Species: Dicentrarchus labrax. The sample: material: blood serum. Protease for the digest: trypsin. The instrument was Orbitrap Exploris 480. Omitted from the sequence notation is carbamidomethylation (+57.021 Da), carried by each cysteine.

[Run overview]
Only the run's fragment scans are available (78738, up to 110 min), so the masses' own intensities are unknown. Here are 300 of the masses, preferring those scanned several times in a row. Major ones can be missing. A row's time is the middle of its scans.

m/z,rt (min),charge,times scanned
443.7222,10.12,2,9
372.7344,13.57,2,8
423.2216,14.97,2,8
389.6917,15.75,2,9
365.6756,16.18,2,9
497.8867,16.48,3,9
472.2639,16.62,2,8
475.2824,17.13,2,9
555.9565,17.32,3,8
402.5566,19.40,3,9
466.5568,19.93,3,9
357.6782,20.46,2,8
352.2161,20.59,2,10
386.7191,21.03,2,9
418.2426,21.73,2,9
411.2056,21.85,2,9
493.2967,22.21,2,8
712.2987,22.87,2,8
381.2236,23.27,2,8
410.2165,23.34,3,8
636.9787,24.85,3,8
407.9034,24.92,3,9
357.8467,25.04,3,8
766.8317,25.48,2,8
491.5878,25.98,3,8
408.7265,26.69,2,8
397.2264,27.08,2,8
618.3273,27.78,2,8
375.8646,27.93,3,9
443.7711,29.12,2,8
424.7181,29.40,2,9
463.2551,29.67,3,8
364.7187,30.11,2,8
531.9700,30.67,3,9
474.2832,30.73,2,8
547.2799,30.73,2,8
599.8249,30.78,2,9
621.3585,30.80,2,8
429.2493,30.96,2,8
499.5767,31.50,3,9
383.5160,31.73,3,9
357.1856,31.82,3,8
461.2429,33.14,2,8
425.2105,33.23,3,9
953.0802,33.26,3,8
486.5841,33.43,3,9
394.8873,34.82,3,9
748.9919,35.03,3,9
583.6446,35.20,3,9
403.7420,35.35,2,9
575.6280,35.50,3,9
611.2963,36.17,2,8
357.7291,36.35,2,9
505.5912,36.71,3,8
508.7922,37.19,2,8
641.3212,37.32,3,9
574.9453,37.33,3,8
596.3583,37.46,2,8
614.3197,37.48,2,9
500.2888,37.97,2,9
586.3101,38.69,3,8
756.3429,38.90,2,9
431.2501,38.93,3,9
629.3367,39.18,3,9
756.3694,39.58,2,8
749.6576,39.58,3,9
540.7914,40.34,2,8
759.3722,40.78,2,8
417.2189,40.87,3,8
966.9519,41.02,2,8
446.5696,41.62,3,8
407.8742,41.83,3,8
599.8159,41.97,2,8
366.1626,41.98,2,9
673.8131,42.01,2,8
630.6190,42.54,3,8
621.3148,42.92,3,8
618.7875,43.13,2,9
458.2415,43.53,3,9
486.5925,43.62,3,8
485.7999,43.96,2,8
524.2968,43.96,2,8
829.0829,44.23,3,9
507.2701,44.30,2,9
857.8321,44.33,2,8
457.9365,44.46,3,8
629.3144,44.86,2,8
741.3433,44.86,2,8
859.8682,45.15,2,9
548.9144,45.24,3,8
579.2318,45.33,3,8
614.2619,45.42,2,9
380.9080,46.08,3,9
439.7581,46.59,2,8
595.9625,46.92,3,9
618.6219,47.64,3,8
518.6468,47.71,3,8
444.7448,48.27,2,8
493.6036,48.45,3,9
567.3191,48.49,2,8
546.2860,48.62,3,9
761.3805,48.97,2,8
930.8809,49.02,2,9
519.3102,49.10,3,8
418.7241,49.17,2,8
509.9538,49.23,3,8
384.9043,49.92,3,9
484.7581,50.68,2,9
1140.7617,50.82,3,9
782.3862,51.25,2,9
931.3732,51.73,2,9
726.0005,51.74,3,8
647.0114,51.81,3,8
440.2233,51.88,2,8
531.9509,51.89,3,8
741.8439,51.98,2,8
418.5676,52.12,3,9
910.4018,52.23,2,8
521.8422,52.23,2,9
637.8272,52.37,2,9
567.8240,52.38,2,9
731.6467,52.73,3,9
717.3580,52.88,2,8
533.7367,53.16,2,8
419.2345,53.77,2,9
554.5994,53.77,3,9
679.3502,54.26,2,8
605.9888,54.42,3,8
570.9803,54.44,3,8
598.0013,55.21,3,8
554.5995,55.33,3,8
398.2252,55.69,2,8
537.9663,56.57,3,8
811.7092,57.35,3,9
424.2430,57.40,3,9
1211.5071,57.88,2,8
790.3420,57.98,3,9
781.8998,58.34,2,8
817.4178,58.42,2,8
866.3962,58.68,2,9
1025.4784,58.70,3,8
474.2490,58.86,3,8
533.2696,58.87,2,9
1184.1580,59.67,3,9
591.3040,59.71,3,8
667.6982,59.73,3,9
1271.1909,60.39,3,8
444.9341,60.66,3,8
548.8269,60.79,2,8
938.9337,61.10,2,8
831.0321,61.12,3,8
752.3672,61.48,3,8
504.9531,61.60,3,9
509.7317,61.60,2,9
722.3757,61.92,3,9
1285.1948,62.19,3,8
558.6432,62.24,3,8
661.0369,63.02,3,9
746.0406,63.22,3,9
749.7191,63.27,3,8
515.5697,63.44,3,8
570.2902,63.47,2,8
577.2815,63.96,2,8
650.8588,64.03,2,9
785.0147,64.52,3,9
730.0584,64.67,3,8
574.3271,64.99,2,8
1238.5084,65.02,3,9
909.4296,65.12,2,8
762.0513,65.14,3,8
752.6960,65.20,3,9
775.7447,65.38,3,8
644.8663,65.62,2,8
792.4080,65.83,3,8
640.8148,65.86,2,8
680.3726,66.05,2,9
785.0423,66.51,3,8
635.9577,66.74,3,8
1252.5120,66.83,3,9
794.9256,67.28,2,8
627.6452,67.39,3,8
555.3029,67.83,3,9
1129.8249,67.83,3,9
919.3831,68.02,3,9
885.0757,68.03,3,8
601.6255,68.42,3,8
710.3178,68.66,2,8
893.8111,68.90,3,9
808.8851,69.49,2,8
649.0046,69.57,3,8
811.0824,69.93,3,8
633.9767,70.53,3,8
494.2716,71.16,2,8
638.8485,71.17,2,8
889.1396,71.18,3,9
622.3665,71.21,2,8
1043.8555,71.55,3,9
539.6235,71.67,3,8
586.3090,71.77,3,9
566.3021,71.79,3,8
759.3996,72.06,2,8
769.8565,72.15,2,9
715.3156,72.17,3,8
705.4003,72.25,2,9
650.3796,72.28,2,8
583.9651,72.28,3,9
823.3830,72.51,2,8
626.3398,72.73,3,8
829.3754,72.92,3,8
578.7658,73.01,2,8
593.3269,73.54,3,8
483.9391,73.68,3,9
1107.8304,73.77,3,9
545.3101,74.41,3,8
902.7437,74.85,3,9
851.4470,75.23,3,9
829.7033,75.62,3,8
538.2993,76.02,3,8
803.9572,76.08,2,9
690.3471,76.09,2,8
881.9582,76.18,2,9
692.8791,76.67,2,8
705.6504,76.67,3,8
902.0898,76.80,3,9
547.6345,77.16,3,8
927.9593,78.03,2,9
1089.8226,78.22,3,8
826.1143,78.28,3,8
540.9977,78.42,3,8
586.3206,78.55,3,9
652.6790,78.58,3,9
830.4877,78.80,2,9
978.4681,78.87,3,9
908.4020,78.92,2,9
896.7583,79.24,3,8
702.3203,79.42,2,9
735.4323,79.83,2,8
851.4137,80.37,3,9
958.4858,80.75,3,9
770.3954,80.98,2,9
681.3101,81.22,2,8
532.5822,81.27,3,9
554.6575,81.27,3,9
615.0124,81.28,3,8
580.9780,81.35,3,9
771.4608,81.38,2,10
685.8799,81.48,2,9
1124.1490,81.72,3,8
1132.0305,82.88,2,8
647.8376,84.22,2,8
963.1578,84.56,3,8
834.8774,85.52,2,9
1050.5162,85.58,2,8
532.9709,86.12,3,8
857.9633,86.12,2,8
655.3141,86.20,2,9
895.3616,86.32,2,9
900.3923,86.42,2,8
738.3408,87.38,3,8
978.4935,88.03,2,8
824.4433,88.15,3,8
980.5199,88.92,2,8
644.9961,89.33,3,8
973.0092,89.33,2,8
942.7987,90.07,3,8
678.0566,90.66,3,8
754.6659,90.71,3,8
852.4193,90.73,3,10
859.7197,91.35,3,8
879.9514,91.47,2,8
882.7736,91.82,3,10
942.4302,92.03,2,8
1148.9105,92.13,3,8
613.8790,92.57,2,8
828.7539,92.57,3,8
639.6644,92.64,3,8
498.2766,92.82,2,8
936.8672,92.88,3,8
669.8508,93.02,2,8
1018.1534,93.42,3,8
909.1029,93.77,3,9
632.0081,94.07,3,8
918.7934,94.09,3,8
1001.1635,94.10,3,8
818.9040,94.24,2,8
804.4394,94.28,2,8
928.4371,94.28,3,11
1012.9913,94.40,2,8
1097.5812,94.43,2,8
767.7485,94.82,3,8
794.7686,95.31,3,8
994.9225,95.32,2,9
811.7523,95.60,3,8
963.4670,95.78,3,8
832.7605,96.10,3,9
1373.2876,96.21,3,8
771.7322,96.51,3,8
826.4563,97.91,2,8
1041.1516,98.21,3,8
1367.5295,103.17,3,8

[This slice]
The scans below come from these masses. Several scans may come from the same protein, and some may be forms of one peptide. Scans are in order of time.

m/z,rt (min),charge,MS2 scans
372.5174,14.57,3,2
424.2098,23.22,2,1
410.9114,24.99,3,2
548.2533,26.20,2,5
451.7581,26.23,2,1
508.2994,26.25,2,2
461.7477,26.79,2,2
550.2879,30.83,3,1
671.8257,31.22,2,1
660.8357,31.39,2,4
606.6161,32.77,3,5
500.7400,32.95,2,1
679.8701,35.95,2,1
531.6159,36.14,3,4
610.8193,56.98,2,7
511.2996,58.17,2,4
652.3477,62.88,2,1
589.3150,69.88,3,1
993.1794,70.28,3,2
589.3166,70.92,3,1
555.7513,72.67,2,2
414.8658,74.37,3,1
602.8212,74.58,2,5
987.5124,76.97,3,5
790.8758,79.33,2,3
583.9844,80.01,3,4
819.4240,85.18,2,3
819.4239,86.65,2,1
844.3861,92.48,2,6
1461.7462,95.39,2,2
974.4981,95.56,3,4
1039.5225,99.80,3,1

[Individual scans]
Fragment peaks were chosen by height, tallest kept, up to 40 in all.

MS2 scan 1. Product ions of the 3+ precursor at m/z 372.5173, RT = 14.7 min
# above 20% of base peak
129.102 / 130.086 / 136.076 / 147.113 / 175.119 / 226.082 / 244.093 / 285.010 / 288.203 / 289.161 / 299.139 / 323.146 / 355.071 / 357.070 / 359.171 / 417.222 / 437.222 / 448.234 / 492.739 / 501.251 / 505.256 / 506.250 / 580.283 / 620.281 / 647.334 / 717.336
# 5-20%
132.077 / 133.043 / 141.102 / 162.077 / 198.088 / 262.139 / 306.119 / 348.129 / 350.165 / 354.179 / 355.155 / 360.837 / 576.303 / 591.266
Potential peptides:
1. NQRPDGCIR, 99%
Protein: Alpha-2-macroglobulin (LOC127362918, A0A8P4JXG0)
Interpreted peaks:
* 288.203 = y2
* 175.119 = y1
* 226.082 = b2-NH3
* 437.222 = y7(2+)
* 501.251 = y8(2+)
* 505.256 = y4
* 359.171 = y6(2+)
* 492.739 = y8-NH3(2+)
* 620.281 = y5
* 717.336 = y6
* 448.234 = y3
* 133.043 = immonium C(cam)
* 350.165 = y6-H2O(2+)

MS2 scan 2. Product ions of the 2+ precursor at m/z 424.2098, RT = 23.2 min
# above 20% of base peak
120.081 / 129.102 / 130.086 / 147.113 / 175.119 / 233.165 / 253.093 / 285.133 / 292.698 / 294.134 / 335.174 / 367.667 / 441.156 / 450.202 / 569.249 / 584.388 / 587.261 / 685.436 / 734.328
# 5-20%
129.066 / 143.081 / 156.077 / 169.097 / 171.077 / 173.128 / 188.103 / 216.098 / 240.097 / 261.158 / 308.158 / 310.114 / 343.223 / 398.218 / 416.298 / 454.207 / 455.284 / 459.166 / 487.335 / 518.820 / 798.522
Potential peptides:
1. LFHN(+0.98)GMK, 99%
Protein: Alpha-2-macroglobulin (LOC127362918, A0A8P4JXG0)
Interpreted peaks:
* 120.081 = immonium F
* 129.102 = y1-H2O
* 587.261 = y5
* 450.202 = y4
* 233.165 = a2
* 294.134 = y5(2+)
* 147.113 = y1
* 130.086 = y1-NH3
* 367.667 = y6(2+)
* 335.174 = y3
* 734.328 = y6
* 441.156 = int HN(+0.98)GM
* 285.133 = int FH
* 253.093 = int HN(+0.98)
* 398.218 = b3
* 310.114 = int HN(+0.98)G
* 261.158 = b2

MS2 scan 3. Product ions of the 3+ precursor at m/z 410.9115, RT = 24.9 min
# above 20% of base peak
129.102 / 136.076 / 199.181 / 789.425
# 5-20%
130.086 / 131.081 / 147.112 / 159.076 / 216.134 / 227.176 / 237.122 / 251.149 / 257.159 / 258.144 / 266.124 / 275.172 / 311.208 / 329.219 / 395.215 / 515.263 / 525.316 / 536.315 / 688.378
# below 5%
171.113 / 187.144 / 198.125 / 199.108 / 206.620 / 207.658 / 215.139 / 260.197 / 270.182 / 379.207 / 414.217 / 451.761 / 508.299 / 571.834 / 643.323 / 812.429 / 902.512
Potential peptides:
1. SKLITYLHQK, 99%
Protein: Alpha-2-macroglobulin (LOC127362918, A0A8P4JXG0)
Interpreted peaks:
* 129.102 = y1-H2O
* 789.425 = y6
* 136.076 = immonium Y
* 199.181 = int LI-CO
* 688.378 = y5
* 216.134 = b2
* 525.316 = y4
* 266.124 = int HQ
* 147.112 = y1
* 258.144 = y2-NH3
* 395.215 = y6(2+)
* 275.172 = y2
* 329.219 = b3
* 227.176 = int LI
* 130.086 = y1-NH3
* 311.208 = b3-H2O
* 257.159 = y2-H2O
* 251.149 = int LH
* 515.263 = int TYLH
* 902.512 = y7
* 508.299 = y8(2+)
* 198.125 = b2-H2O
* 215.139 = int IT
* 451.761 = y7(2+)
* 187.144 = int IT-CO
* 379.207 = int LHQ
* 206.620 = y3(2+)
* 199.108 = b2-NH3

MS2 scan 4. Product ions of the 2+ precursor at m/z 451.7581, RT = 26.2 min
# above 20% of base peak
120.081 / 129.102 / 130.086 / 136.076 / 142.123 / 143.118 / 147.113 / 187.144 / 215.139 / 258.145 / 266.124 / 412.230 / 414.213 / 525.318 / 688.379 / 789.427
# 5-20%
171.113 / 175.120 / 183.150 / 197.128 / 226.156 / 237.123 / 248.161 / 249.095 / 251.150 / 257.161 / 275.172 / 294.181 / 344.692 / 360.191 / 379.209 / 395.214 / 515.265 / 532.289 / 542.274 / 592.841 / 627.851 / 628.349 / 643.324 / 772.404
Against scan 3, this peptide measures about 328.21 Da lighter. Shared peaks include that scan's y1, y2, y4, y5, y6 and y6(2+).
Potential peptides:
1. ITYLHQK, 99%
Protein: Alpha-2-macroglobulin (LOC127362918, A0A8P4JXG0)
Interpreted peaks:
* 789.427 = y6
* 688.379 = y5
* 129.102 = y1-H2O
* 187.144 = a2
* 136.076 = immonium Y
* 412.230 = y3
* 147.113 = y1
* 215.139 = b2
* 525.318 = y4
* 130.086 = y1-NH3
* 266.124 = int HQ
* 414.213 = int YLH
* 258.145 = y2-NH3
* 275.172 = y2
* 395.214 = y6(2+)
* 515.265 = int TYLH
* 542.274 = int YLHQ
* 197.128 = b2-H2O
* 344.692 = y5(2+)
* 251.150 = int LH
* 257.161 = y2-H2O
* 379.209 = int LHQ
* 628.349 = b5
* 360.191 = b3-H2O
* 772.404 = y6-NH3

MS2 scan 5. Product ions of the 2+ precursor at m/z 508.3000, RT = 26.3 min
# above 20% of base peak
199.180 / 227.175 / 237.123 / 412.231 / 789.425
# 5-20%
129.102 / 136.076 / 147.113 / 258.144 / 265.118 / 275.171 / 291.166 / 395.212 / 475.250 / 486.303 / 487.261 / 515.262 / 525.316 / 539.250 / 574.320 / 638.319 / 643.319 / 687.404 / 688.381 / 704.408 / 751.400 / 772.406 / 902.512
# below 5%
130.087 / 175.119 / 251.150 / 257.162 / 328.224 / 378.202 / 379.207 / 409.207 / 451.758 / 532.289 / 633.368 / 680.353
Against scan 4, the neutral mass is about 113.08 Da heavier. The peaks in common include that scan's y1, y2, y3, y4, y5, y6 and y6(2+). Moved by the same mass: that scan's b2 to 328.224 (b3 here).
Potential peptides:
1. LITYLHQK, 99%
Protein: Alpha-2-macroglobulin (LOC127362918, A0A8P4JXG0)
Interpreted peaks:
* 199.180 = a2
* 789.425 = y6
* 412.231 = y3
* 227.175 = b2
* 688.381 = y5
* 136.076 = immonium Y
* 525.316 = y4
* 395.212 = y6(2+)
* 515.262 = int TYLH
* 129.102 = y1-H2O
* 902.512 = y7
* 275.171 = y2
* 258.144 = y2-NH3
* 147.113 = y1
* 772.406 = y6-NH3
* 257.162 = y2-H2O
* 379.207 = int LHQ
* 130.087 = y1-NH3
* 328.224 = b3
* 251.150 = int LH
* 451.758 = y7(2+)
Likely also present: TYLVM(+15.99)GTSK, charge 2, m/z 508.26; its peaks: b2 265.118, b3 378.202, y5 539.250, y6 638.319, y7 751.400

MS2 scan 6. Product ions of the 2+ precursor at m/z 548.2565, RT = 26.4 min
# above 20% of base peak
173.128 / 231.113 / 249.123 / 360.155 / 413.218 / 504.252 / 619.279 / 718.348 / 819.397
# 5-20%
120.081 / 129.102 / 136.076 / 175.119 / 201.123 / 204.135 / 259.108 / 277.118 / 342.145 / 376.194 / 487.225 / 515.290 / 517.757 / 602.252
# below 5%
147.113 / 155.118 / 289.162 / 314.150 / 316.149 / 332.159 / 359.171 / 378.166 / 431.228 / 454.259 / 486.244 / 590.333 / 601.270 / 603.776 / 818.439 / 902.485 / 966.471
Potential peptides:
1. EFTVDQSNR, 99%
Protein: Alpha-2-macroglobulin (LOC127362918, A0A8P4JXG0)
Interpreted peaks:
* 619.279 = y5
* 819.397 = y7
* 249.123 = a2
* 718.348 = y6
* 504.252 = y4
* 173.128 = int TV-CO
* 360.155 = b3-H2O
* 120.081 = immonium F
* 376.194 = y3
* 277.118 = b2
* 259.108 = b2-H2O
* 487.225 = y4-NH3
* 602.252 = y5-NH3
* 201.123 = int TV
* 175.119 = y1
* 966.471 = y8
* 289.162 = y2
* 378.166 = b3
* 601.270 = y5-H2O
* 486.244 = y4-H2O
* 316.149 = int TVD
* 359.171 = y3-NH3

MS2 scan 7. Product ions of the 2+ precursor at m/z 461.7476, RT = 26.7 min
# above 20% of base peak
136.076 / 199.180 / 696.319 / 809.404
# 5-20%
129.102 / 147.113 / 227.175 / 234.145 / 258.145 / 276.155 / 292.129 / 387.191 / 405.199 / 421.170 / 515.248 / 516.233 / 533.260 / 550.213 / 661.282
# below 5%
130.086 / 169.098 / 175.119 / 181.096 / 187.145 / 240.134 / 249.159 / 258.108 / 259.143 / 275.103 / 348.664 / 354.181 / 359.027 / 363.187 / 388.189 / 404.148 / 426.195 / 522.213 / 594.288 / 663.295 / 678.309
Potential peptides:
1. LLYQEEK, 99%
Protein: Alpha-2-macroglobulin (LOC127362918, A0A8P4JXG0)
Interpreted peaks:
* 696.319 = y5
* 199.180 = a2
* 809.404 = y6
* 136.076 = immonium Y
* 227.175 = b2
* 292.129 = int YQ
* 405.199 = y3
* 387.191 = y3-H2O
* 533.260 = y4
* 276.155 = y2
* 516.233 = y4-NH3
* 129.102 = y1-H2O
* 421.170 = int YQE
* 258.145 = y2-H2O
* 147.113 = y1
* 515.248 = y4-H2O
* 550.213 = int YQEE
* 130.086 = y1-NH3
* 258.108 = int QE
* 348.664 = y5(2+)
* 678.309 = y5-H2O

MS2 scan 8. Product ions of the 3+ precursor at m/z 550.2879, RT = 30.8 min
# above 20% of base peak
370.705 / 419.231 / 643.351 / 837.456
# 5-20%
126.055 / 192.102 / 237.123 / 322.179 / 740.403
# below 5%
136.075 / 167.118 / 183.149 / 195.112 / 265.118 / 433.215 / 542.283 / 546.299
Potential peptides:
1. STGQLTTEIQDKATR, 60%
2. other, 40%
Protein: Alpha-2-macroglobulin (LOC127362918, A0A8P4JXG0), if the peptide is right
Interpreted peaks: no assignments
Likely also present: YTPPPIGGSGR, charge 2, m/z 551.29; its peaks: b2 265.118, y5 433.215, y6 546.299, y7 643.351, y8 740.403, y9 837.456

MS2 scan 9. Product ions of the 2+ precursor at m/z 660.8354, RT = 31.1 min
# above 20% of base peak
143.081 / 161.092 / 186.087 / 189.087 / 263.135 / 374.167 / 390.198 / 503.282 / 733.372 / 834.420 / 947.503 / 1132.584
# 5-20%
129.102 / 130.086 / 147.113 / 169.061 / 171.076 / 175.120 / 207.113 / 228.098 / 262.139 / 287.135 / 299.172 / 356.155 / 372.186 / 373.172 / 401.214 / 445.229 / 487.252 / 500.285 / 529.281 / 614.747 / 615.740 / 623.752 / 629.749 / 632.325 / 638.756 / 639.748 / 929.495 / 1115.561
Potential peptides:
1. STGQLTTEIQDK, 99%
Protein: Alpha-2-macroglobulin (LOC127362918, A0A8P4JXG0)
Interpreted peaks:
* 834.420 = y7
* 947.503 = y8
* 189.087 = b2
* 733.372 = y6
* 161.092 = a2
* 186.087 = int GQ
* 1132.584 = y10
* 503.282 = y4
* 374.167 = b4
* 390.198 = y3
* 129.102 = y1-H2O
* 262.139 = y2
* 632.325 = y5
* 228.098 = b3-H2O
* 147.113 = y1
* 373.172 = y3-NH3
* 171.076 = b2-H2O
* 372.186 = y3-H2O
* 287.135 = int TGQ
* 356.155 = b4-H2O
* 1115.561 = y10-NH3
* 487.252 = b5
* 445.229 = int LTTE
* 529.281 = y9-H2O(2+)
* 130.086 = y1-NH3
* 929.495 = y8-H2O
* 299.172 = int GQL

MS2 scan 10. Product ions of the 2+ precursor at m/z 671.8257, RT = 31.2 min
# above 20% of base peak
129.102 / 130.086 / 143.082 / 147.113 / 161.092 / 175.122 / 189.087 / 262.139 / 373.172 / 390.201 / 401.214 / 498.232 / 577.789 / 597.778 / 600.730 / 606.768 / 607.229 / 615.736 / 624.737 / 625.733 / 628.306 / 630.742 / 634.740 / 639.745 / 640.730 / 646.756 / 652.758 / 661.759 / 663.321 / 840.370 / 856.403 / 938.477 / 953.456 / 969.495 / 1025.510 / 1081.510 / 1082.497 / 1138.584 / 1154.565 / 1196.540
Relative to scan 9, the neutral mass is about 21.98 Da heavier. The peaks in common include that scan's b2, y1, y2 and y3. Moved by the same mass: that scan's y7 to 856.403, y8 to 969.495, y10 to 1154.565.
Potential peptides:
1. STGQLTTEIQDK + a sodium ion in place of a proton (+21.982 Da) (site open), 90%
Protein: Alpha-2-macroglobulin (LOC127362918, A0A8P4JXG0)
Interpreted peaks:
* 147.113 = y1
* 262.139 = y2
* 129.102 = y1-H2O
* 130.086 = y1-NH3
* 1196.540 = b11
* 840.370 = b8
* 1081.510 = b10
* 189.087 = b2
* 856.403 = y7
* 628.306 = y11(2+)
* 1154.565 = y10
* 577.789 = y10(2+)
* 969.495 = y8
* 663.321 = parent-NH3(2+)
* 953.456 = b9
* 161.092 = a2
* 373.172 = y3-NH3
* 390.201 = y3

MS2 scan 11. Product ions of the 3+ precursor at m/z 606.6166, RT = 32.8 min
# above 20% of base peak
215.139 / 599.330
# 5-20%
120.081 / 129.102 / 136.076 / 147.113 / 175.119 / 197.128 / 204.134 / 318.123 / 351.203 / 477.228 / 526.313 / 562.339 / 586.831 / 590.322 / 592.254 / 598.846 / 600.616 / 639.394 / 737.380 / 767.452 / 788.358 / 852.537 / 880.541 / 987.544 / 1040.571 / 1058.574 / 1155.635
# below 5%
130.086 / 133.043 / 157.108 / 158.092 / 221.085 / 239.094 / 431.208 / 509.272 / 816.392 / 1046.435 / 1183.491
Potential peptides:
1. ELTYKHDDGSYSAFGK, 99%
Protein: Alpha-2-macroglobulin (LOC127362918, A0A8P4JXG0)
Interpreted peaks:
* 215.139 = a2
* 129.102 = y1-H2O
* 136.076 = immonium Y
* 204.134 = y2
* 120.081 = immonium F
* 147.113 = y1
* 788.358 = y14(2+)
* 600.616 = parent-H2O(3+)
* 592.254 = y11(2+)
* 351.203 = y3
* 130.086 = y1-NH3
* 1046.435 = y10
* 509.272 = y5
* 816.392 = y8

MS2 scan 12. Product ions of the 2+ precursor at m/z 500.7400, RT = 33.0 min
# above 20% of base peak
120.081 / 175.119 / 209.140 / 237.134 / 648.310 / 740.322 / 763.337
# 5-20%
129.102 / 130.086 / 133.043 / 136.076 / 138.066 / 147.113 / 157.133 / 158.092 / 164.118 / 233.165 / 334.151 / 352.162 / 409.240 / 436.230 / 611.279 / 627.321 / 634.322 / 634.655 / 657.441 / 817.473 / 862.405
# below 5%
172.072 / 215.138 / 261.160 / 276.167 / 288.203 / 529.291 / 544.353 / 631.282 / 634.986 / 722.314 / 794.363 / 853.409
Potential peptides:
1. FLESGYQ(+0.98)R, 80%
2. other, 20%
Protein: Alpha-2-macroglobulin (LOC127362918, A0A8P4JXG0), if the peptide is right
Interpreted peaks:
* 120.081 = immonium F
* 175.119 = y1
* 740.322 = y6
* 233.165 = a2
* 136.076 = immonium Y
* 611.279 = y5
* 158.092 = y1-NH3
* 853.409 = y7
* 261.160 = b2
* 722.314 = y6-H2O

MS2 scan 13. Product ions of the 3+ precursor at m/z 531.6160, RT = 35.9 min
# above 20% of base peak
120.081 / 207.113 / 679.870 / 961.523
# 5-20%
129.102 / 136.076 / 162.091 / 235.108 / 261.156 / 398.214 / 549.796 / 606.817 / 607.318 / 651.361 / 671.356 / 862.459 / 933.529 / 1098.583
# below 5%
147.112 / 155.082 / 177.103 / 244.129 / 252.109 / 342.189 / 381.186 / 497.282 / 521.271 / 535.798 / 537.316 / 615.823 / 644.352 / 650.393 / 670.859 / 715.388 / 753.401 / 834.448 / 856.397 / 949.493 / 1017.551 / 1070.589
Potential peptides:
1. SFGGARPYIFVHNK, 99%
Protein: Alpha-2-macroglobulin (LOC127362918, A0A8P4JXG0)
Interpreted peaks:
* 207.113 = a2
* 679.870 = y12(2+)
* 120.081 = immonium F
* 261.156 = y2
* 398.214 = y3
* 671.356 = y12-NH3(2+)
* 235.108 = b2
* 136.076 = immonium Y
* 651.361 = y11(2+)
* 129.102 = y1-H2O
* 252.109 = int HN
* 644.352 = y5
* 342.189 = int GGAR
* 147.112 = y1
* 381.186 = y3-NH3
* 753.401 = y13(2+)
* 497.282 = y4
* 1017.551 = y8
* 949.493 = b9
* 244.129 = y2-NH3

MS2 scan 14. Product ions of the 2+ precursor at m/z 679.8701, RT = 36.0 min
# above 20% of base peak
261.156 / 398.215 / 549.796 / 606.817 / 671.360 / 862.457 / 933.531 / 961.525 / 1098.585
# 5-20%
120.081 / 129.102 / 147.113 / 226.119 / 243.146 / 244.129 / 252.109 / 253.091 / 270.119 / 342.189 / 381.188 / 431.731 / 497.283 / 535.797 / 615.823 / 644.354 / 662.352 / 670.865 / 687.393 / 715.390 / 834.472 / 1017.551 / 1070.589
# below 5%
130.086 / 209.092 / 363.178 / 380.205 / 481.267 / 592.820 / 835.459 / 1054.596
Relative to scan 13, this peptide measures about 234.10 Da lighter. Recurring here: that scan's y1, y2, y3, y4, y5 and y8. Shifted by that mass: scan 13's b9 to 715.390 (b7 here).
Potential peptides:
1. GGARPYIFVHNK, 99%
Protein: Alpha-2-macroglobulin (LOC127362918, A0A8P4JXG0)
Interpreted peaks:
* 961.525 = b9
* 261.156 = y2
* 933.531 = a9
* 862.457 = b8
* 1098.585 = b10
* 398.215 = y3
* 671.360 = parent-NH3(2+)
* 606.817 = b11(2+)
* 549.796 = b10(2+)
* 252.109 = int HN
* 715.390 = b7
* 129.102 = y1-H2O
* 1070.589 = a10
* 342.189 = b4
* 120.081 = immonium F
* 381.188 = y3-NH3
* 244.129 = y2-NH3
* 1017.551 = y8
* 670.865 = parent-H2O(2+)
* 147.113 = y1
* 687.393 = a7
* 497.283 = y4
* 431.731 = b8(2+)
* 243.146 = y2-H2O
* 644.354 = y5
* 380.205 = y3-H2O
* 130.086 = y1-NH3
* 481.267 = b9(2+)

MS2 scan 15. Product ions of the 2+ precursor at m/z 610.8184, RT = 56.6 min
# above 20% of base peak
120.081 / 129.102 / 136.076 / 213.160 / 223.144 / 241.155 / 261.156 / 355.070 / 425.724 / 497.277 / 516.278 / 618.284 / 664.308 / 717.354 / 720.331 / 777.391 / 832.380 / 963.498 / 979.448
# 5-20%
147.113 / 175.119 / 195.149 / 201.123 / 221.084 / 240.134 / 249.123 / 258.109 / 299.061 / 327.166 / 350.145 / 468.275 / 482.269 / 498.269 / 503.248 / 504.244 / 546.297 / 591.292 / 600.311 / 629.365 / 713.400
Potential peptides:
1. ASVSVLGDLM(+15.99)GR, 90%
Protein: Alpha-2-macroglobulin (LOC127362918, A0A8P4JXG0)
Interpreted peaks:
* 777.391 = y7
* 664.308 = y6
* 963.498 = y9
* 327.166 = b4-H2O
* 600.311 = y6-CH4SO
* 175.119 = y1
* 240.134 = b3-H2O

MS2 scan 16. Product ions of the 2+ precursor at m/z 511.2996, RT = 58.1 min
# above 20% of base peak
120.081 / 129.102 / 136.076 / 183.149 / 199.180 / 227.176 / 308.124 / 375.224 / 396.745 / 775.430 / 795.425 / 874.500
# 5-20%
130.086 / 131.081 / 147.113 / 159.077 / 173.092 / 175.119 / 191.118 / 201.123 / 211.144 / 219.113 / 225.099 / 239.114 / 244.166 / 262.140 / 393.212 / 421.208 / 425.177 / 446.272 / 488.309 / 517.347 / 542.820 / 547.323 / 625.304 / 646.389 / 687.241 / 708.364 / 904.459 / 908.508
Potential peptides:
1. LLSGYILDK, 99%
Protein: Alpha-2-macroglobulin (LOC127362918, A0A8P4JXG0)
Interpreted peaks:
* 199.180 = a2
* 795.425 = y7
* 129.102 = y1-H2O
* 136.076 = immonium Y
* 308.124 = int SGY
* 375.224 = y3
* 227.176 = b2
* 421.208 = int LSGY
* 147.113 = y1
* 262.140 = y2
* 908.508 = y8
* 130.086 = y1-NH3
* 488.309 = y4

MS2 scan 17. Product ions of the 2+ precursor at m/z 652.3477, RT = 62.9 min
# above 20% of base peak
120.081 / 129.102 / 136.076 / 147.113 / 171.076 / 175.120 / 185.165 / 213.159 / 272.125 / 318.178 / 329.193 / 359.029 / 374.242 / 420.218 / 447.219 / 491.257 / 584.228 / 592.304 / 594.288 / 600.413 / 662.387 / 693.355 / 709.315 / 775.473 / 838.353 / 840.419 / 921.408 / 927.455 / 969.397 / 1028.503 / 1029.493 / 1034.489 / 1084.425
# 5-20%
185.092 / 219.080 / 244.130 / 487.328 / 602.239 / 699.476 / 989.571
Potential peptides:
1. EETNMVIINIK, 90%
Protein: Alpha-2-macroglobulin (LOC127362918, A0A8P4JXG0)
Interpreted peaks:
* 374.242 = y3
* 129.102 = y1-H2O
* 600.413 = y5
* 147.113 = y1
* 699.476 = y6
* 487.328 = y4
Likely also present: KKYELLVDMEDFEGNK, charge 3, m/z 653.32; its peaks: y3 318.178, y4 447.219, y5 594.288, b5 662.387, y6 709.315, b6 775.473, y8 969.397, b8 989.571, y9 1084.425

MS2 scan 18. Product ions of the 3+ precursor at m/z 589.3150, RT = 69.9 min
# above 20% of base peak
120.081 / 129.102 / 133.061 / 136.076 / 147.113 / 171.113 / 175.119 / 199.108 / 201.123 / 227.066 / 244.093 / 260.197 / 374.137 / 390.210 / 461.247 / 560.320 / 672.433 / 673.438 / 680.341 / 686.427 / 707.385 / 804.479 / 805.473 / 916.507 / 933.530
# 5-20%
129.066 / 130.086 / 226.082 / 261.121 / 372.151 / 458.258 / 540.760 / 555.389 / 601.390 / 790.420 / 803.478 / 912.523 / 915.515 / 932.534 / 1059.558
Potential peptides:
1. KISLLMPEM(+15.99)FVAGSAR, 99%
Protein: Alpha-2-macroglobulin (LOC127362918, A0A8P4JXG0)
Interpreted peaks:
* 461.247 = y5
* 120.081 = immonium F
* 707.385 = y7
* 686.427 = b6
* 390.210 = y4
* 560.320 = y6
* 374.137 = int PEM(+15.99)
* 175.119 = y1
* 540.760 = y10(2+)
* 912.523 = b8
* 555.389 = b5
* 790.420 = y8-CH4SO
* 1059.558 = b9

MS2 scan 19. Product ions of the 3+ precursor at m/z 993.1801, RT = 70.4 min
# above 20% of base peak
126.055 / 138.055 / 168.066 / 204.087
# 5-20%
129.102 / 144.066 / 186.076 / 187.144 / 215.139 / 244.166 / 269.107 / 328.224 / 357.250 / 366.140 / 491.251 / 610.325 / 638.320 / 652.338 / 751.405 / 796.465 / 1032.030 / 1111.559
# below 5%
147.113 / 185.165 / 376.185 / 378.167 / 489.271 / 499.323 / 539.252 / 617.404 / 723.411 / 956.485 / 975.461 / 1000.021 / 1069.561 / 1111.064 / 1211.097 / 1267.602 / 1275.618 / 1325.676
Potential peptides:
1. TLLVEAEGTPQM(+15.99)VSHNALLCPAEGPVVK with an M+1 precursor, 80%
2. other, 20%
Protein: Alpha-2-macroglobulin (LOC127362918, A0A8P4JXG0), if the peptide is right
Interpreted peaks:
* 215.139 = b2
* 328.224 = b3
* 187.144 = a2
* 796.465 = y8
* 129.102 = y1-H2O
* 1111.559 = y21(2+)+i
* 1032.030 = y19(2+)
* 499.323 = y5
* 956.485 = y9
* 1275.618 = y24(2+)
* 1111.064 = y21(2+)
* 1000.021 = y19-CH4SO(2+)
* 147.113 = y1
* 1211.097 = y23(2+)
* 1069.561 = y10

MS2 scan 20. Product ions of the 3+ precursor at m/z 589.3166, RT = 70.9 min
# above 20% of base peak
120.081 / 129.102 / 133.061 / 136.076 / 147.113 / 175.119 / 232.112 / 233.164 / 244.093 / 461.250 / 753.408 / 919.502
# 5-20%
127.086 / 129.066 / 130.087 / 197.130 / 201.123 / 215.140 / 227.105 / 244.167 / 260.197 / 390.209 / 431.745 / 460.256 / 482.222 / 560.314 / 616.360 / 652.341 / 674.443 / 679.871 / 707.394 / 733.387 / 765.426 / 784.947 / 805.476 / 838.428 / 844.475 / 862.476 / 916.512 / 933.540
The same precursor as scan 18. A modification may sit on another residue here, which would move the fragments between the two sites. Shared peaks include that scan's y1, y4, y5, y6 and y7.
Potential peptides:
1. KISLLM(+15.99)PEMFVAGSAR, 85%
2. other, 15%
Protein: Alpha-2-macroglobulin (LOC127362918, A0A8P4JXG0)
Interpreted peaks:
* 120.081 = immonium F
* 461.250 = y5
* 175.119 = y1
* 707.394 = y7
* 679.871 = b12-H2O(2+)
* 560.314 = y6
* 390.209 = y4
* 838.428 = y8

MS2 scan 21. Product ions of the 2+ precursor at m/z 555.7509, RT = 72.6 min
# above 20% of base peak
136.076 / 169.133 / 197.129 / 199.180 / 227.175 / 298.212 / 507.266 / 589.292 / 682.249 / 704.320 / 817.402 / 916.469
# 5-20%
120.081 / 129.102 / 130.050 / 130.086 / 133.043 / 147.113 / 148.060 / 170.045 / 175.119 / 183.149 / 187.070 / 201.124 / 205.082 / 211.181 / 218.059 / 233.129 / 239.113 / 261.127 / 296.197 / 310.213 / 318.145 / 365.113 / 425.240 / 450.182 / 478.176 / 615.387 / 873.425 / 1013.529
Potential peptides:
1. LLAMPYGCGE, 99%
Protein: Alpha-2-macroglobulin (LOC127362918, A0A8P4JXG0)
Interpreted peaks:
* 227.175 = b2
* 298.212 = b3
* 199.180 = a2
* 136.076 = immonium Y
* 682.249 = y6
* 205.082 = y2
* 148.060 = y1
* 133.043 = immonium C(cam)
* 130.050 = y1-H2O
* 478.176 = int PYGC
* 187.070 = y2-H2O
* 318.145 = int PYG
* 365.113 = y3

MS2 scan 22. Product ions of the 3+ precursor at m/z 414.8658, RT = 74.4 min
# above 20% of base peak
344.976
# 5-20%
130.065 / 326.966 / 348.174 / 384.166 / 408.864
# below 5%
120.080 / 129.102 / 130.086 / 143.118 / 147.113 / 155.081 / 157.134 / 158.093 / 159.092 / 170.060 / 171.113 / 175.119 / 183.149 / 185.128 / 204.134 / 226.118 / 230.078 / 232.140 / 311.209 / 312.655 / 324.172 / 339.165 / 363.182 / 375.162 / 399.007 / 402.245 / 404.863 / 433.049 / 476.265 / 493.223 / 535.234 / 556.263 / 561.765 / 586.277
Potential peptides:
1. ASVSVLGDLMGR with a calcium ion in place of two protons (+37.947 Da); the site is not settled, 40%
2. other, 60%
Protein: Alpha-2-macroglobulin (LOC127362918, A0A8P4JXG0), if the peptide is right
Interpreted peaks:
* 408.864 = parent-H2O(3+)
* 476.265 = y4
* 363.182 = y3
* 586.277 = y11(2+)
* 175.119 = y1
* 232.140 = y2
* 493.223 = y9(2+)
* 158.093 = y1-NH3

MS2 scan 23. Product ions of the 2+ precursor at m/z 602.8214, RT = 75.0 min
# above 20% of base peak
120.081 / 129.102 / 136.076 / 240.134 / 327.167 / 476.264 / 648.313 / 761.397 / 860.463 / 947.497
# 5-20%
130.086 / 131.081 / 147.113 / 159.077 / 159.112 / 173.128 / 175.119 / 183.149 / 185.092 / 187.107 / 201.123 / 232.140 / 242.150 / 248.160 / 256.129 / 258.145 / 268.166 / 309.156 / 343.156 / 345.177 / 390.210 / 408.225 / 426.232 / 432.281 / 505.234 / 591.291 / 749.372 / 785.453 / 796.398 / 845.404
Against scan 15, this peptide measures about 15.99 Da lighter. Shared peaks include that scan's y1. Moved by the same mass: that scan's y6 to 648.313, y7 to 761.397, y9 to 947.497.
Potential peptides:
1. ASVSVLGDLMGR, 99%
Protein: Alpha-2-macroglobulin (LOC127362918, A0A8P4JXG0)
Interpreted peaks:
* 761.397 = y7
* 648.313 = y6
* 947.497 = y9
* 327.167 = b4-H2O
* 240.134 = b3-H2O
* 860.463 = y8
* 476.264 = y4
* 187.107 = int SV
* 175.119 = y1
* 159.077 = b2
* 159.112 = int SV-CO
* 345.177 = b4
* 591.291 = y5
* 426.232 = b5-H2O
* 131.081 = a2
* 232.140 = y2
* 258.145 = b3

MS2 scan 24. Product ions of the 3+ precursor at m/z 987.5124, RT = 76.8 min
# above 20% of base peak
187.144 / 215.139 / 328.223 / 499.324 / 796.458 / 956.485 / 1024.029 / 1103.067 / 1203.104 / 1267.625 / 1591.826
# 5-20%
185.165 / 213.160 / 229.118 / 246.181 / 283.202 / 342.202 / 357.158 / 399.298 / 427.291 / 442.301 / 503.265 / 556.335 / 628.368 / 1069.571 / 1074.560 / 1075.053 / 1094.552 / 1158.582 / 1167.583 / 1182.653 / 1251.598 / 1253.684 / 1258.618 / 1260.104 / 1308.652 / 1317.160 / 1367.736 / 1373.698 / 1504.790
Potential peptides:
1. TLLVEAEGTPQMVSHNALLCPAEGPVVK, 99%
Protein: Alpha-2-macroglobulin (LOC127362918, A0A8P4JXG0)
Interpreted peaks:
* 215.139 = b2
* 328.223 = b3
* 187.144 = a2
* 1024.029 = y19(2+)
* 796.458 = y8
* 1267.625 = y24(2+)
* 1103.067 = y21(2+)
* 499.324 = y5
* 1203.104 = y23(2+)
* 956.485 = y9
* 1591.826 = y15
* 185.165 = int LV-CO
* 1317.160 = y25(2+)
* 1167.583 = y22(2+)
* 1069.571 = y10
* 427.291 = b4
* 213.160 = int LV
* 1367.736 = y13
* 1258.618 = y24-H2O(2+)
* 1075.053 = y20(2+)+i
* 442.301 = y4
* 1182.653 = y11
* 628.368 = y6
* 1253.684 = y12
* 1504.790 = y14
* 1094.552 = y21-NH3(2+)
* 1074.560 = y20(2+)
* 342.202 = int LVE
* 229.118 = int VE
* 1373.698 = y26(2+)
* 1260.104 = b24(2+)
* 246.181 = y2
* 1251.598 = b24-NH3(2+)
* 1158.582 = b22-NH3(2+)
* 399.298 = a4
* 357.158 = int PQM
* 1308.652 = b25(2+)
* 556.335 = b5

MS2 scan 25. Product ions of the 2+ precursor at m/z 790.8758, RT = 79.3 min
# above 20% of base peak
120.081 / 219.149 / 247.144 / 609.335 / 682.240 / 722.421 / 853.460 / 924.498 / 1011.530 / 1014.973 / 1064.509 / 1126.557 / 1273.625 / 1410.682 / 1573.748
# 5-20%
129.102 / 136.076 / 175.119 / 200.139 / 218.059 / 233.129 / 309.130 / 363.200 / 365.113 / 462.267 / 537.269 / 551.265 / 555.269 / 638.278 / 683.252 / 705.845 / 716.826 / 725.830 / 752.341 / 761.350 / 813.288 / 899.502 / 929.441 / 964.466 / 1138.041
Potential peptides:
1. NLDKLLAMPYGCGE, 50%
2. other, 50%
Protein: Alpha-2-macroglobulin (LOC127362918, A0A8P4JXG0), if the peptide is right
Interpreted peaks:
* 682.240 = y6
* 136.076 = immonium Y
* 899.502 = b8
* 200.139 = a2
* 365.113 = y3
* 813.288 = y7

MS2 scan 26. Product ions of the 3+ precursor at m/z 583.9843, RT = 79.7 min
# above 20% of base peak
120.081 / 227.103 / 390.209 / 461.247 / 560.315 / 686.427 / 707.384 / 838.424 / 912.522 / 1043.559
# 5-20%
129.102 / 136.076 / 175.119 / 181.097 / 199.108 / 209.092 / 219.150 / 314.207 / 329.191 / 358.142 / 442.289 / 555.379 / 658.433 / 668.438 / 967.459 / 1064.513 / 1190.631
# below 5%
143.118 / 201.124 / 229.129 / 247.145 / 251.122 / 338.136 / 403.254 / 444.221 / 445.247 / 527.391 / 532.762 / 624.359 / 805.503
Compared with scan 18, the neutral mass is about 15.99 Da lighter. The peaks in common include scan 18's b6, b8, y1, y4, y5, y6 and y7. Moved by the same mass, divided by the ion's charge: that scan's b9 to 1043.559, y10(2+) to 532.762.
Potential peptides:
1. KISLLMPEMFVAGSAR, 99%
Protein: Alpha-2-macroglobulin (LOC127362918, A0A8P4JXG0)
Interpreted peaks:
* 461.247 = y5
* 120.081 = immonium F
* 560.315 = y6
* 390.209 = y4
* 707.384 = y7
* 912.522 = b8
* 686.427 = b6
* 1043.559 = b9
* 227.103 = int PE
* 838.424 = y8
* 1190.631 = b10
* 175.119 = y1
* 199.108 = int PE-CO
* 219.150 = int FV-CO
* 209.092 = int PE-H2O
* 358.142 = int MPE
* 967.459 = y9
* 658.433 = a6
* 1064.513 = y10
* 314.207 = int ISL
* 444.221 = y5-NH3
* 532.762 = y10(2+)
* 247.145 = int FV
* 201.124 = int IS
* 229.129 = y2-NH3
* 445.247 = int SLLM

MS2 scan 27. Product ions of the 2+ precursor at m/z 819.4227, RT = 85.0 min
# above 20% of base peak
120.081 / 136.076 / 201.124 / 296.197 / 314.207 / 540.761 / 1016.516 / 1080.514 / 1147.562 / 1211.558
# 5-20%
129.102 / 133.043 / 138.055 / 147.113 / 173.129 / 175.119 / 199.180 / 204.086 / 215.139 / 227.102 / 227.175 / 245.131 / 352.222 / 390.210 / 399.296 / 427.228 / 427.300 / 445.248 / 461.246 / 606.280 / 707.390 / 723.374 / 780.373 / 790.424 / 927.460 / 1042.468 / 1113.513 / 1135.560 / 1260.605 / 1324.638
Against scan 18, the neutral mass is about 128.09 Da lighter. Shared peaks include scan 18's y1, y4, y5, y7 and y10(2+).
Potential peptides:
1. ISLLMPEM(+15.99)FVAGSAR, 99%
Protein: Alpha-2-macroglobulin (LOC127362918, A0A8P4JXG0)
Interpreted peaks:
* 1080.514 = y10
* 1016.516 = y10-CH4SO
* 296.197 = b3-H2O
* 314.207 = b3
* 120.081 = immonium F
* 540.761 = y10(2+)
* 1147.562 = y11-CH4SO
* 201.124 = b2
* 1211.558 = y11
* 445.248 = int SLLM
* 175.119 = y1
* 245.131 = int LM
* 461.246 = y5
* 790.424 = y8-CH4SO
* 707.390 = y7
* 227.175 = int LL
* 606.280 = y11(2+)
* 227.102 = int PE
* 390.210 = y4
* 173.129 = a2
* 199.180 = int LL-CO
* 1324.638 = y12

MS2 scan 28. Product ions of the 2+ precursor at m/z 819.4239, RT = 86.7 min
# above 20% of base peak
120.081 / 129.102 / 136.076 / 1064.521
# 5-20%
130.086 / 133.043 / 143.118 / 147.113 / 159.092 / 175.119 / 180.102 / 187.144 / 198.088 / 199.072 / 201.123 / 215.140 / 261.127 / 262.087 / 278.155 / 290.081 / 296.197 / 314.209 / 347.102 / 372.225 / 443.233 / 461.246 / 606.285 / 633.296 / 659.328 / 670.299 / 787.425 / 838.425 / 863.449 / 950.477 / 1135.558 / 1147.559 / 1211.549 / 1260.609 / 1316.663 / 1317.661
Same precursor as scan 27, but 2 min later. A modification may sit on another residue here, which would move the fragments between the two sites. Shared peaks include that scan's b2, b3, y1, y5, y11 and y11(2+).
Potential peptides:
1. ISLLM(+15.99)PEMFVAGSAR, 99%
Protein: Alpha-2-macroglobulin (LOC127362918, A0A8P4JXG0)
Interpreted peaks:
* 1064.521 = y10
* 120.081 = immonium F
* 296.197 = b3-H2O
* 175.119 = y1
* 314.209 = b3
* 201.123 = b2
* 461.246 = y5
* 1211.549 = y11
* 1147.559 = y11-CH4SO
* 787.425 = parent-CH4SO(2+)
* 838.425 = y8
* 606.285 = y11(2+)
* 443.233 = y5-H2O
* 261.127 = int LM(+15.99)

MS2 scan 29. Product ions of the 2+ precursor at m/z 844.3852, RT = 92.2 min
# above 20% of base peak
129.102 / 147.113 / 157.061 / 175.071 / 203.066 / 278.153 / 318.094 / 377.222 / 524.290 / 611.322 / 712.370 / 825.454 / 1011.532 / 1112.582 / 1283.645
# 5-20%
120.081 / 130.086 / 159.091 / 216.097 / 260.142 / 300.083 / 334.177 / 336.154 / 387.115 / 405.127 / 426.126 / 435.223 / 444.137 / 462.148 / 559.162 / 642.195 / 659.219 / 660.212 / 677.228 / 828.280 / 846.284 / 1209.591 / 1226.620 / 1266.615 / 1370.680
Potential peptides:
1. SDDSGNTWLTSFVMK, 99%
Protein: Alpha-2-macroglobulin (LOC127362918, A0A8P4JXG0)
Interpreted peaks:
* 825.454 = y7
* 712.370 = y6
* 203.066 = b2
* 1011.532 = y8
* 278.153 = y2
* 318.094 = b3
* 1112.582 = y9
* 611.322 = y5
* 147.113 = y1
* 377.222 = y3
* 1283.645 = y11
* 175.071 = a2
* 524.290 = y4
* 129.102 = y1-H2O
* 1226.620 = y10
* 130.086 = y1-NH3
* 405.127 = b4
* 1370.680 = y12
* 300.083 = b3-H2O
* 660.212 = b7-NH3
* 1266.615 = y11-NH3
* 559.162 = b6-NH3
* 435.223 = int TSFV
* 444.137 = b5-H2O
* 120.081 = immonium F
* 159.091 = immonium W
* 216.097 = int NT
* 846.284 = b8-NH3
* 387.115 = b4-H2O
* 260.142 = y2-H2O
* 336.154 = int TSF
* 462.148 = b5
* 334.177 = int SFV
* 1209.591 = y10-NH3

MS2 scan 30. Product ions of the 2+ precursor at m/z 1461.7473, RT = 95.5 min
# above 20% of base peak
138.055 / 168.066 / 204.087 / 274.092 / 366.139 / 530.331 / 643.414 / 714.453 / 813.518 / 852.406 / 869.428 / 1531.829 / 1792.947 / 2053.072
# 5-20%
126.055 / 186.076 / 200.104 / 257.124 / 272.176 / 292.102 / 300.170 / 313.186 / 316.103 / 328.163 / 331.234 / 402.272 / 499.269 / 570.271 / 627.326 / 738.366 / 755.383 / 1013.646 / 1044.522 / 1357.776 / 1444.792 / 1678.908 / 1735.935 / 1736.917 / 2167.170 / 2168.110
Potential peptides:
1. WLAQQQNPYGGFSSTQDTVVALQALAK with an M+1 precursor, 99%
Protein: Alpha-2-macroglobulin (LOC127362918, A0A8P4JXG0)
Interpreted peaks:
* 714.453 = y7
* 2053.072 = y20
* 813.518 = y8
* 530.331 = y5
* 869.428 = b7
* 852.406 = b7-NH3
* 1792.947 = y18
* 643.414 = y6
* 1531.829 = y15
* 402.272 = y4
* 1444.792 = y14
* 1735.935 = y17
* 755.383 = b6
* 627.326 = b5
* 300.170 = b2
* 1013.646 = y10
* 257.124 = int QQ
* 331.234 = y3
* 328.163 = int AQQ
* 499.269 = b4
* 313.186 = int LAQ
* 272.176 = a2
* 200.104 = int AQ
* 1678.908 = y16
* 738.366 = b6-NH3
* 1357.776 = y13

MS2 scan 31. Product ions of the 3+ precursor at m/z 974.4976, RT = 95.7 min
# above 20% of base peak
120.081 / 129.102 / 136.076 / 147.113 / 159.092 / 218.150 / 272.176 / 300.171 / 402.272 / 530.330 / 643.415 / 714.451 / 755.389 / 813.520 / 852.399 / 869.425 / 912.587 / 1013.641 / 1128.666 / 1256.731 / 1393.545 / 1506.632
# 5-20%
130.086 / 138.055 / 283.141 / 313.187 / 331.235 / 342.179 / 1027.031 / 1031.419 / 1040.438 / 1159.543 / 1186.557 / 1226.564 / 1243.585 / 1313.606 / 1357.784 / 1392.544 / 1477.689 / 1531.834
Potential peptides:
1. WLAQQQNPYGGFSSTQDTVVALQALAK, 99%
Protein: Alpha-2-macroglobulin (LOC127362918, A0A8P4JXG0)
Interpreted peaks:
* 813.520 = y8
* 120.081 = immonium F
* 714.451 = y7
* 869.425 = b7
* 1128.666 = y11
* 136.076 = immonium Y
* 643.415 = y6
* 912.587 = y9
* 147.113 = y1
* 129.102 = y1-H2O
* 1013.641 = y10
* 852.399 = b7-NH3
* 530.330 = y5
* 159.092 = immonium W
* 218.150 = y2
* 300.171 = b2
* 402.272 = y4
* 1256.731 = y12
* 272.176 = a2
* 755.389 = b6
* 313.187 = int LAQ
* 1243.585 = b11
* 1531.834 = y15
* 1226.564 = b11-NH3
* 1477.689 = b13
* 130.086 = y1-NH3
* 1027.031 = y20(2+)
* 331.235 = y3
* 1186.557 = b10

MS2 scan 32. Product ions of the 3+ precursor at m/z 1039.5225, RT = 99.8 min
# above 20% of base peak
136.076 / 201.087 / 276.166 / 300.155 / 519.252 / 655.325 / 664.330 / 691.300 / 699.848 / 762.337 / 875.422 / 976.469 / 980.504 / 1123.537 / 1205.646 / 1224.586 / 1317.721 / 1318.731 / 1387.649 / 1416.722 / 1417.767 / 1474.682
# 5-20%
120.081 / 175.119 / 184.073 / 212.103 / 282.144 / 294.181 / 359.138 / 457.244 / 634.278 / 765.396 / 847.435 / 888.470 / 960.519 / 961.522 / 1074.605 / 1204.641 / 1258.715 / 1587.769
Potential peptides:
1. EAVAGPLDNLYTTALLSYTFTLAGDQDTR, 99%
Protein: Alpha-2-macroglobulin (LOC127362918, A0A8P4JXG0)
Interpreted peaks:
* 691.300 = y6
* 762.337 = y7
* 276.166 = y2
* 136.076 = immonium Y
* 1224.586 = y11
* 976.469 = y9
* 1123.537 = y10
* 875.422 = y8
* 1474.682 = y13
* 519.252 = y4
* 201.087 = b2
* 1387.649 = y12
* 300.155 = b3
* 980.504 = b10
* 120.081 = immonium F
* 1587.769 = y14
* 634.278 = y5
* 175.119 = y1
* 282.144 = b3-H2O

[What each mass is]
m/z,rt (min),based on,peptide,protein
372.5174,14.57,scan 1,NQRPDGCIR,Alpha-2-macroglobulin (A0A8P4JXG0)
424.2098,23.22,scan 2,LFHN(+0.98)GMK,Alpha-2-macroglobulin (A0A8P4JXG0)
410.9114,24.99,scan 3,SKLITYLHQK,Alpha-2-macroglobulin (A0A8P4JXG0)
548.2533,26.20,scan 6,EFTVDQSNR,Alpha-2-macroglobulin (A0A8P4JXG0)
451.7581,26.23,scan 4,ITYLHQK,Alpha-2-macroglobulin (A0A8P4JXG0)
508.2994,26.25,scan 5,LITYLHQK,Alpha-2-macroglobulin (A0A8P4JXG0)
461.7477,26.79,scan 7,LLYQEEK,Alpha-2-macroglobulin (A0A8P4JXG0)
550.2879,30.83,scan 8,STGQLTTEIQDKATR (uncertain),"Alpha-2-macroglobulin (A0A8P4JXG0), if the peptide is right"
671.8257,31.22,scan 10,"STGQLTTEIQDK plus a sodium ion in place of a proton (+21.982 Da), site not determined",Alpha-2-macroglobulin (A0A8P4JXG0)
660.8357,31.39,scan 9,STGQLTTEIQDK,Alpha-2-macroglobulin (A0A8P4JXG0)
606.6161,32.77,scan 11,ELTYKHDDGSYSAFGK,Alpha-2-macroglobulin (A0A8P4JXG0)
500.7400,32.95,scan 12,FLESGYQ(+0.98)R (uncertain),"Alpha-2-macroglobulin (A0A8P4JXG0), if the peptide is right"
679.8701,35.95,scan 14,GGARPYIFVHNK,Alpha-2-macroglobulin (A0A8P4JXG0)
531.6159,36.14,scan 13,SFGGARPYIFVHNK,Alpha-2-macroglobulin (A0A8P4JXG0)
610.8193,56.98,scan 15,ASVSVLGDLM(+15.99)GR,Alpha-2-macroglobulin (A0A8P4JXG0)
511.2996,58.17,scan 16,LLSGYILDK,Alpha-2-macroglobulin (A0A8P4JXG0)
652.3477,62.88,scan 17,EETNMVIINIK,Alpha-2-macroglobulin (A0A8P4JXG0)
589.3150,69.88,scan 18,KISLLMPEM(+15.99)FVAGSAR,Alpha-2-macroglobulin (A0A8P4JXG0)
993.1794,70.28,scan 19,TLLVEAEGTPQM(+15.99)VSHNALLCPAEGPVVK with an M+1 precursor (uncertain),"Alpha-2-macroglobulin (A0A8P4JXG0), if the peptide is right"
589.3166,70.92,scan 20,KISLLM(+15.99)PEMFVAGSAR,Alpha-2-macroglobulin (A0A8P4JXG0)
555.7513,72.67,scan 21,LLAMPYGCGE,Alpha-2-macroglobulin (A0A8P4JXG0)
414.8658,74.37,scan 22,ASVSVLGDLMGR with a calcium ion in place of two protons (+37.947 Da); the site is not settled (only a guess),"Alpha-2-macroglobulin (A0A8P4JXG0), if the peptide is right"
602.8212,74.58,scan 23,ASVSVLGDLMGR,Alpha-2-macroglobulin (A0A8P4JXG0)
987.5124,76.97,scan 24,TLLVEAEGTPQMVSHNALLCPAEGPVVK,Alpha-2-macroglobulin (A0A8P4JXG0)
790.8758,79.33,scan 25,NLDKLLAMPYGCGE (only a guess),"Alpha-2-macroglobulin (A0A8P4JXG0), if the peptide is right"
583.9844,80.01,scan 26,KISLLMPEMFVAGSAR,Alpha-2-macroglobulin (A0A8P4JXG0)
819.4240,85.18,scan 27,ISLLMPEM(+15.99)FVAGSAR,Alpha-2-macroglobulin (A0A8P4JXG0)
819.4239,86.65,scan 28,ISLLM(+15.99)PEMFVAGSAR,Alpha-2-macroglobulin (A0A8P4JXG0)
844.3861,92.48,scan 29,SDDSGNTWLTSFVMK,Alpha-2-macroglobulin (A0A8P4JXG0)
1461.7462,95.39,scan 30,WLAQQQNPYGGFSSTQDTVVALQALAK with an M+1 precursor,Alpha-2-macroglobulin (A0A8P4JXG0)
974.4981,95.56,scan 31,WLAQQQNPYGGFSSTQDTVVALQALAK,Alpha-2-macroglobulin (A0A8P4JXG0)
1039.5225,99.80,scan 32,EAVAGPLDNLYTTALLSYTFTLAGDQDTR,Alpha-2-macroglobulin (A0A8P4JXG0)

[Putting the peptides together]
- Scans 1, 2, 3, 4, 5, 6, 7, 9, 10, 11, 13, 14, 15, 16, 17, 18, 20, 21, 23, 24, 26, 27, 28, 29, 30, 31 and 32: 21 peptides of Alpha-2-macroglobulin (LOC127362918, A0A8P4JXG0). These scans cover residues 941-996, 1004-1013, 1031-1042, 1054-1098, 1110-1118, 1123-1129, 1167-1205, 1260-1286, 1311-1326 and 1393-1412 of its 1496 residues. Scans 8, 12, 19, 22 and 25 may belong here too.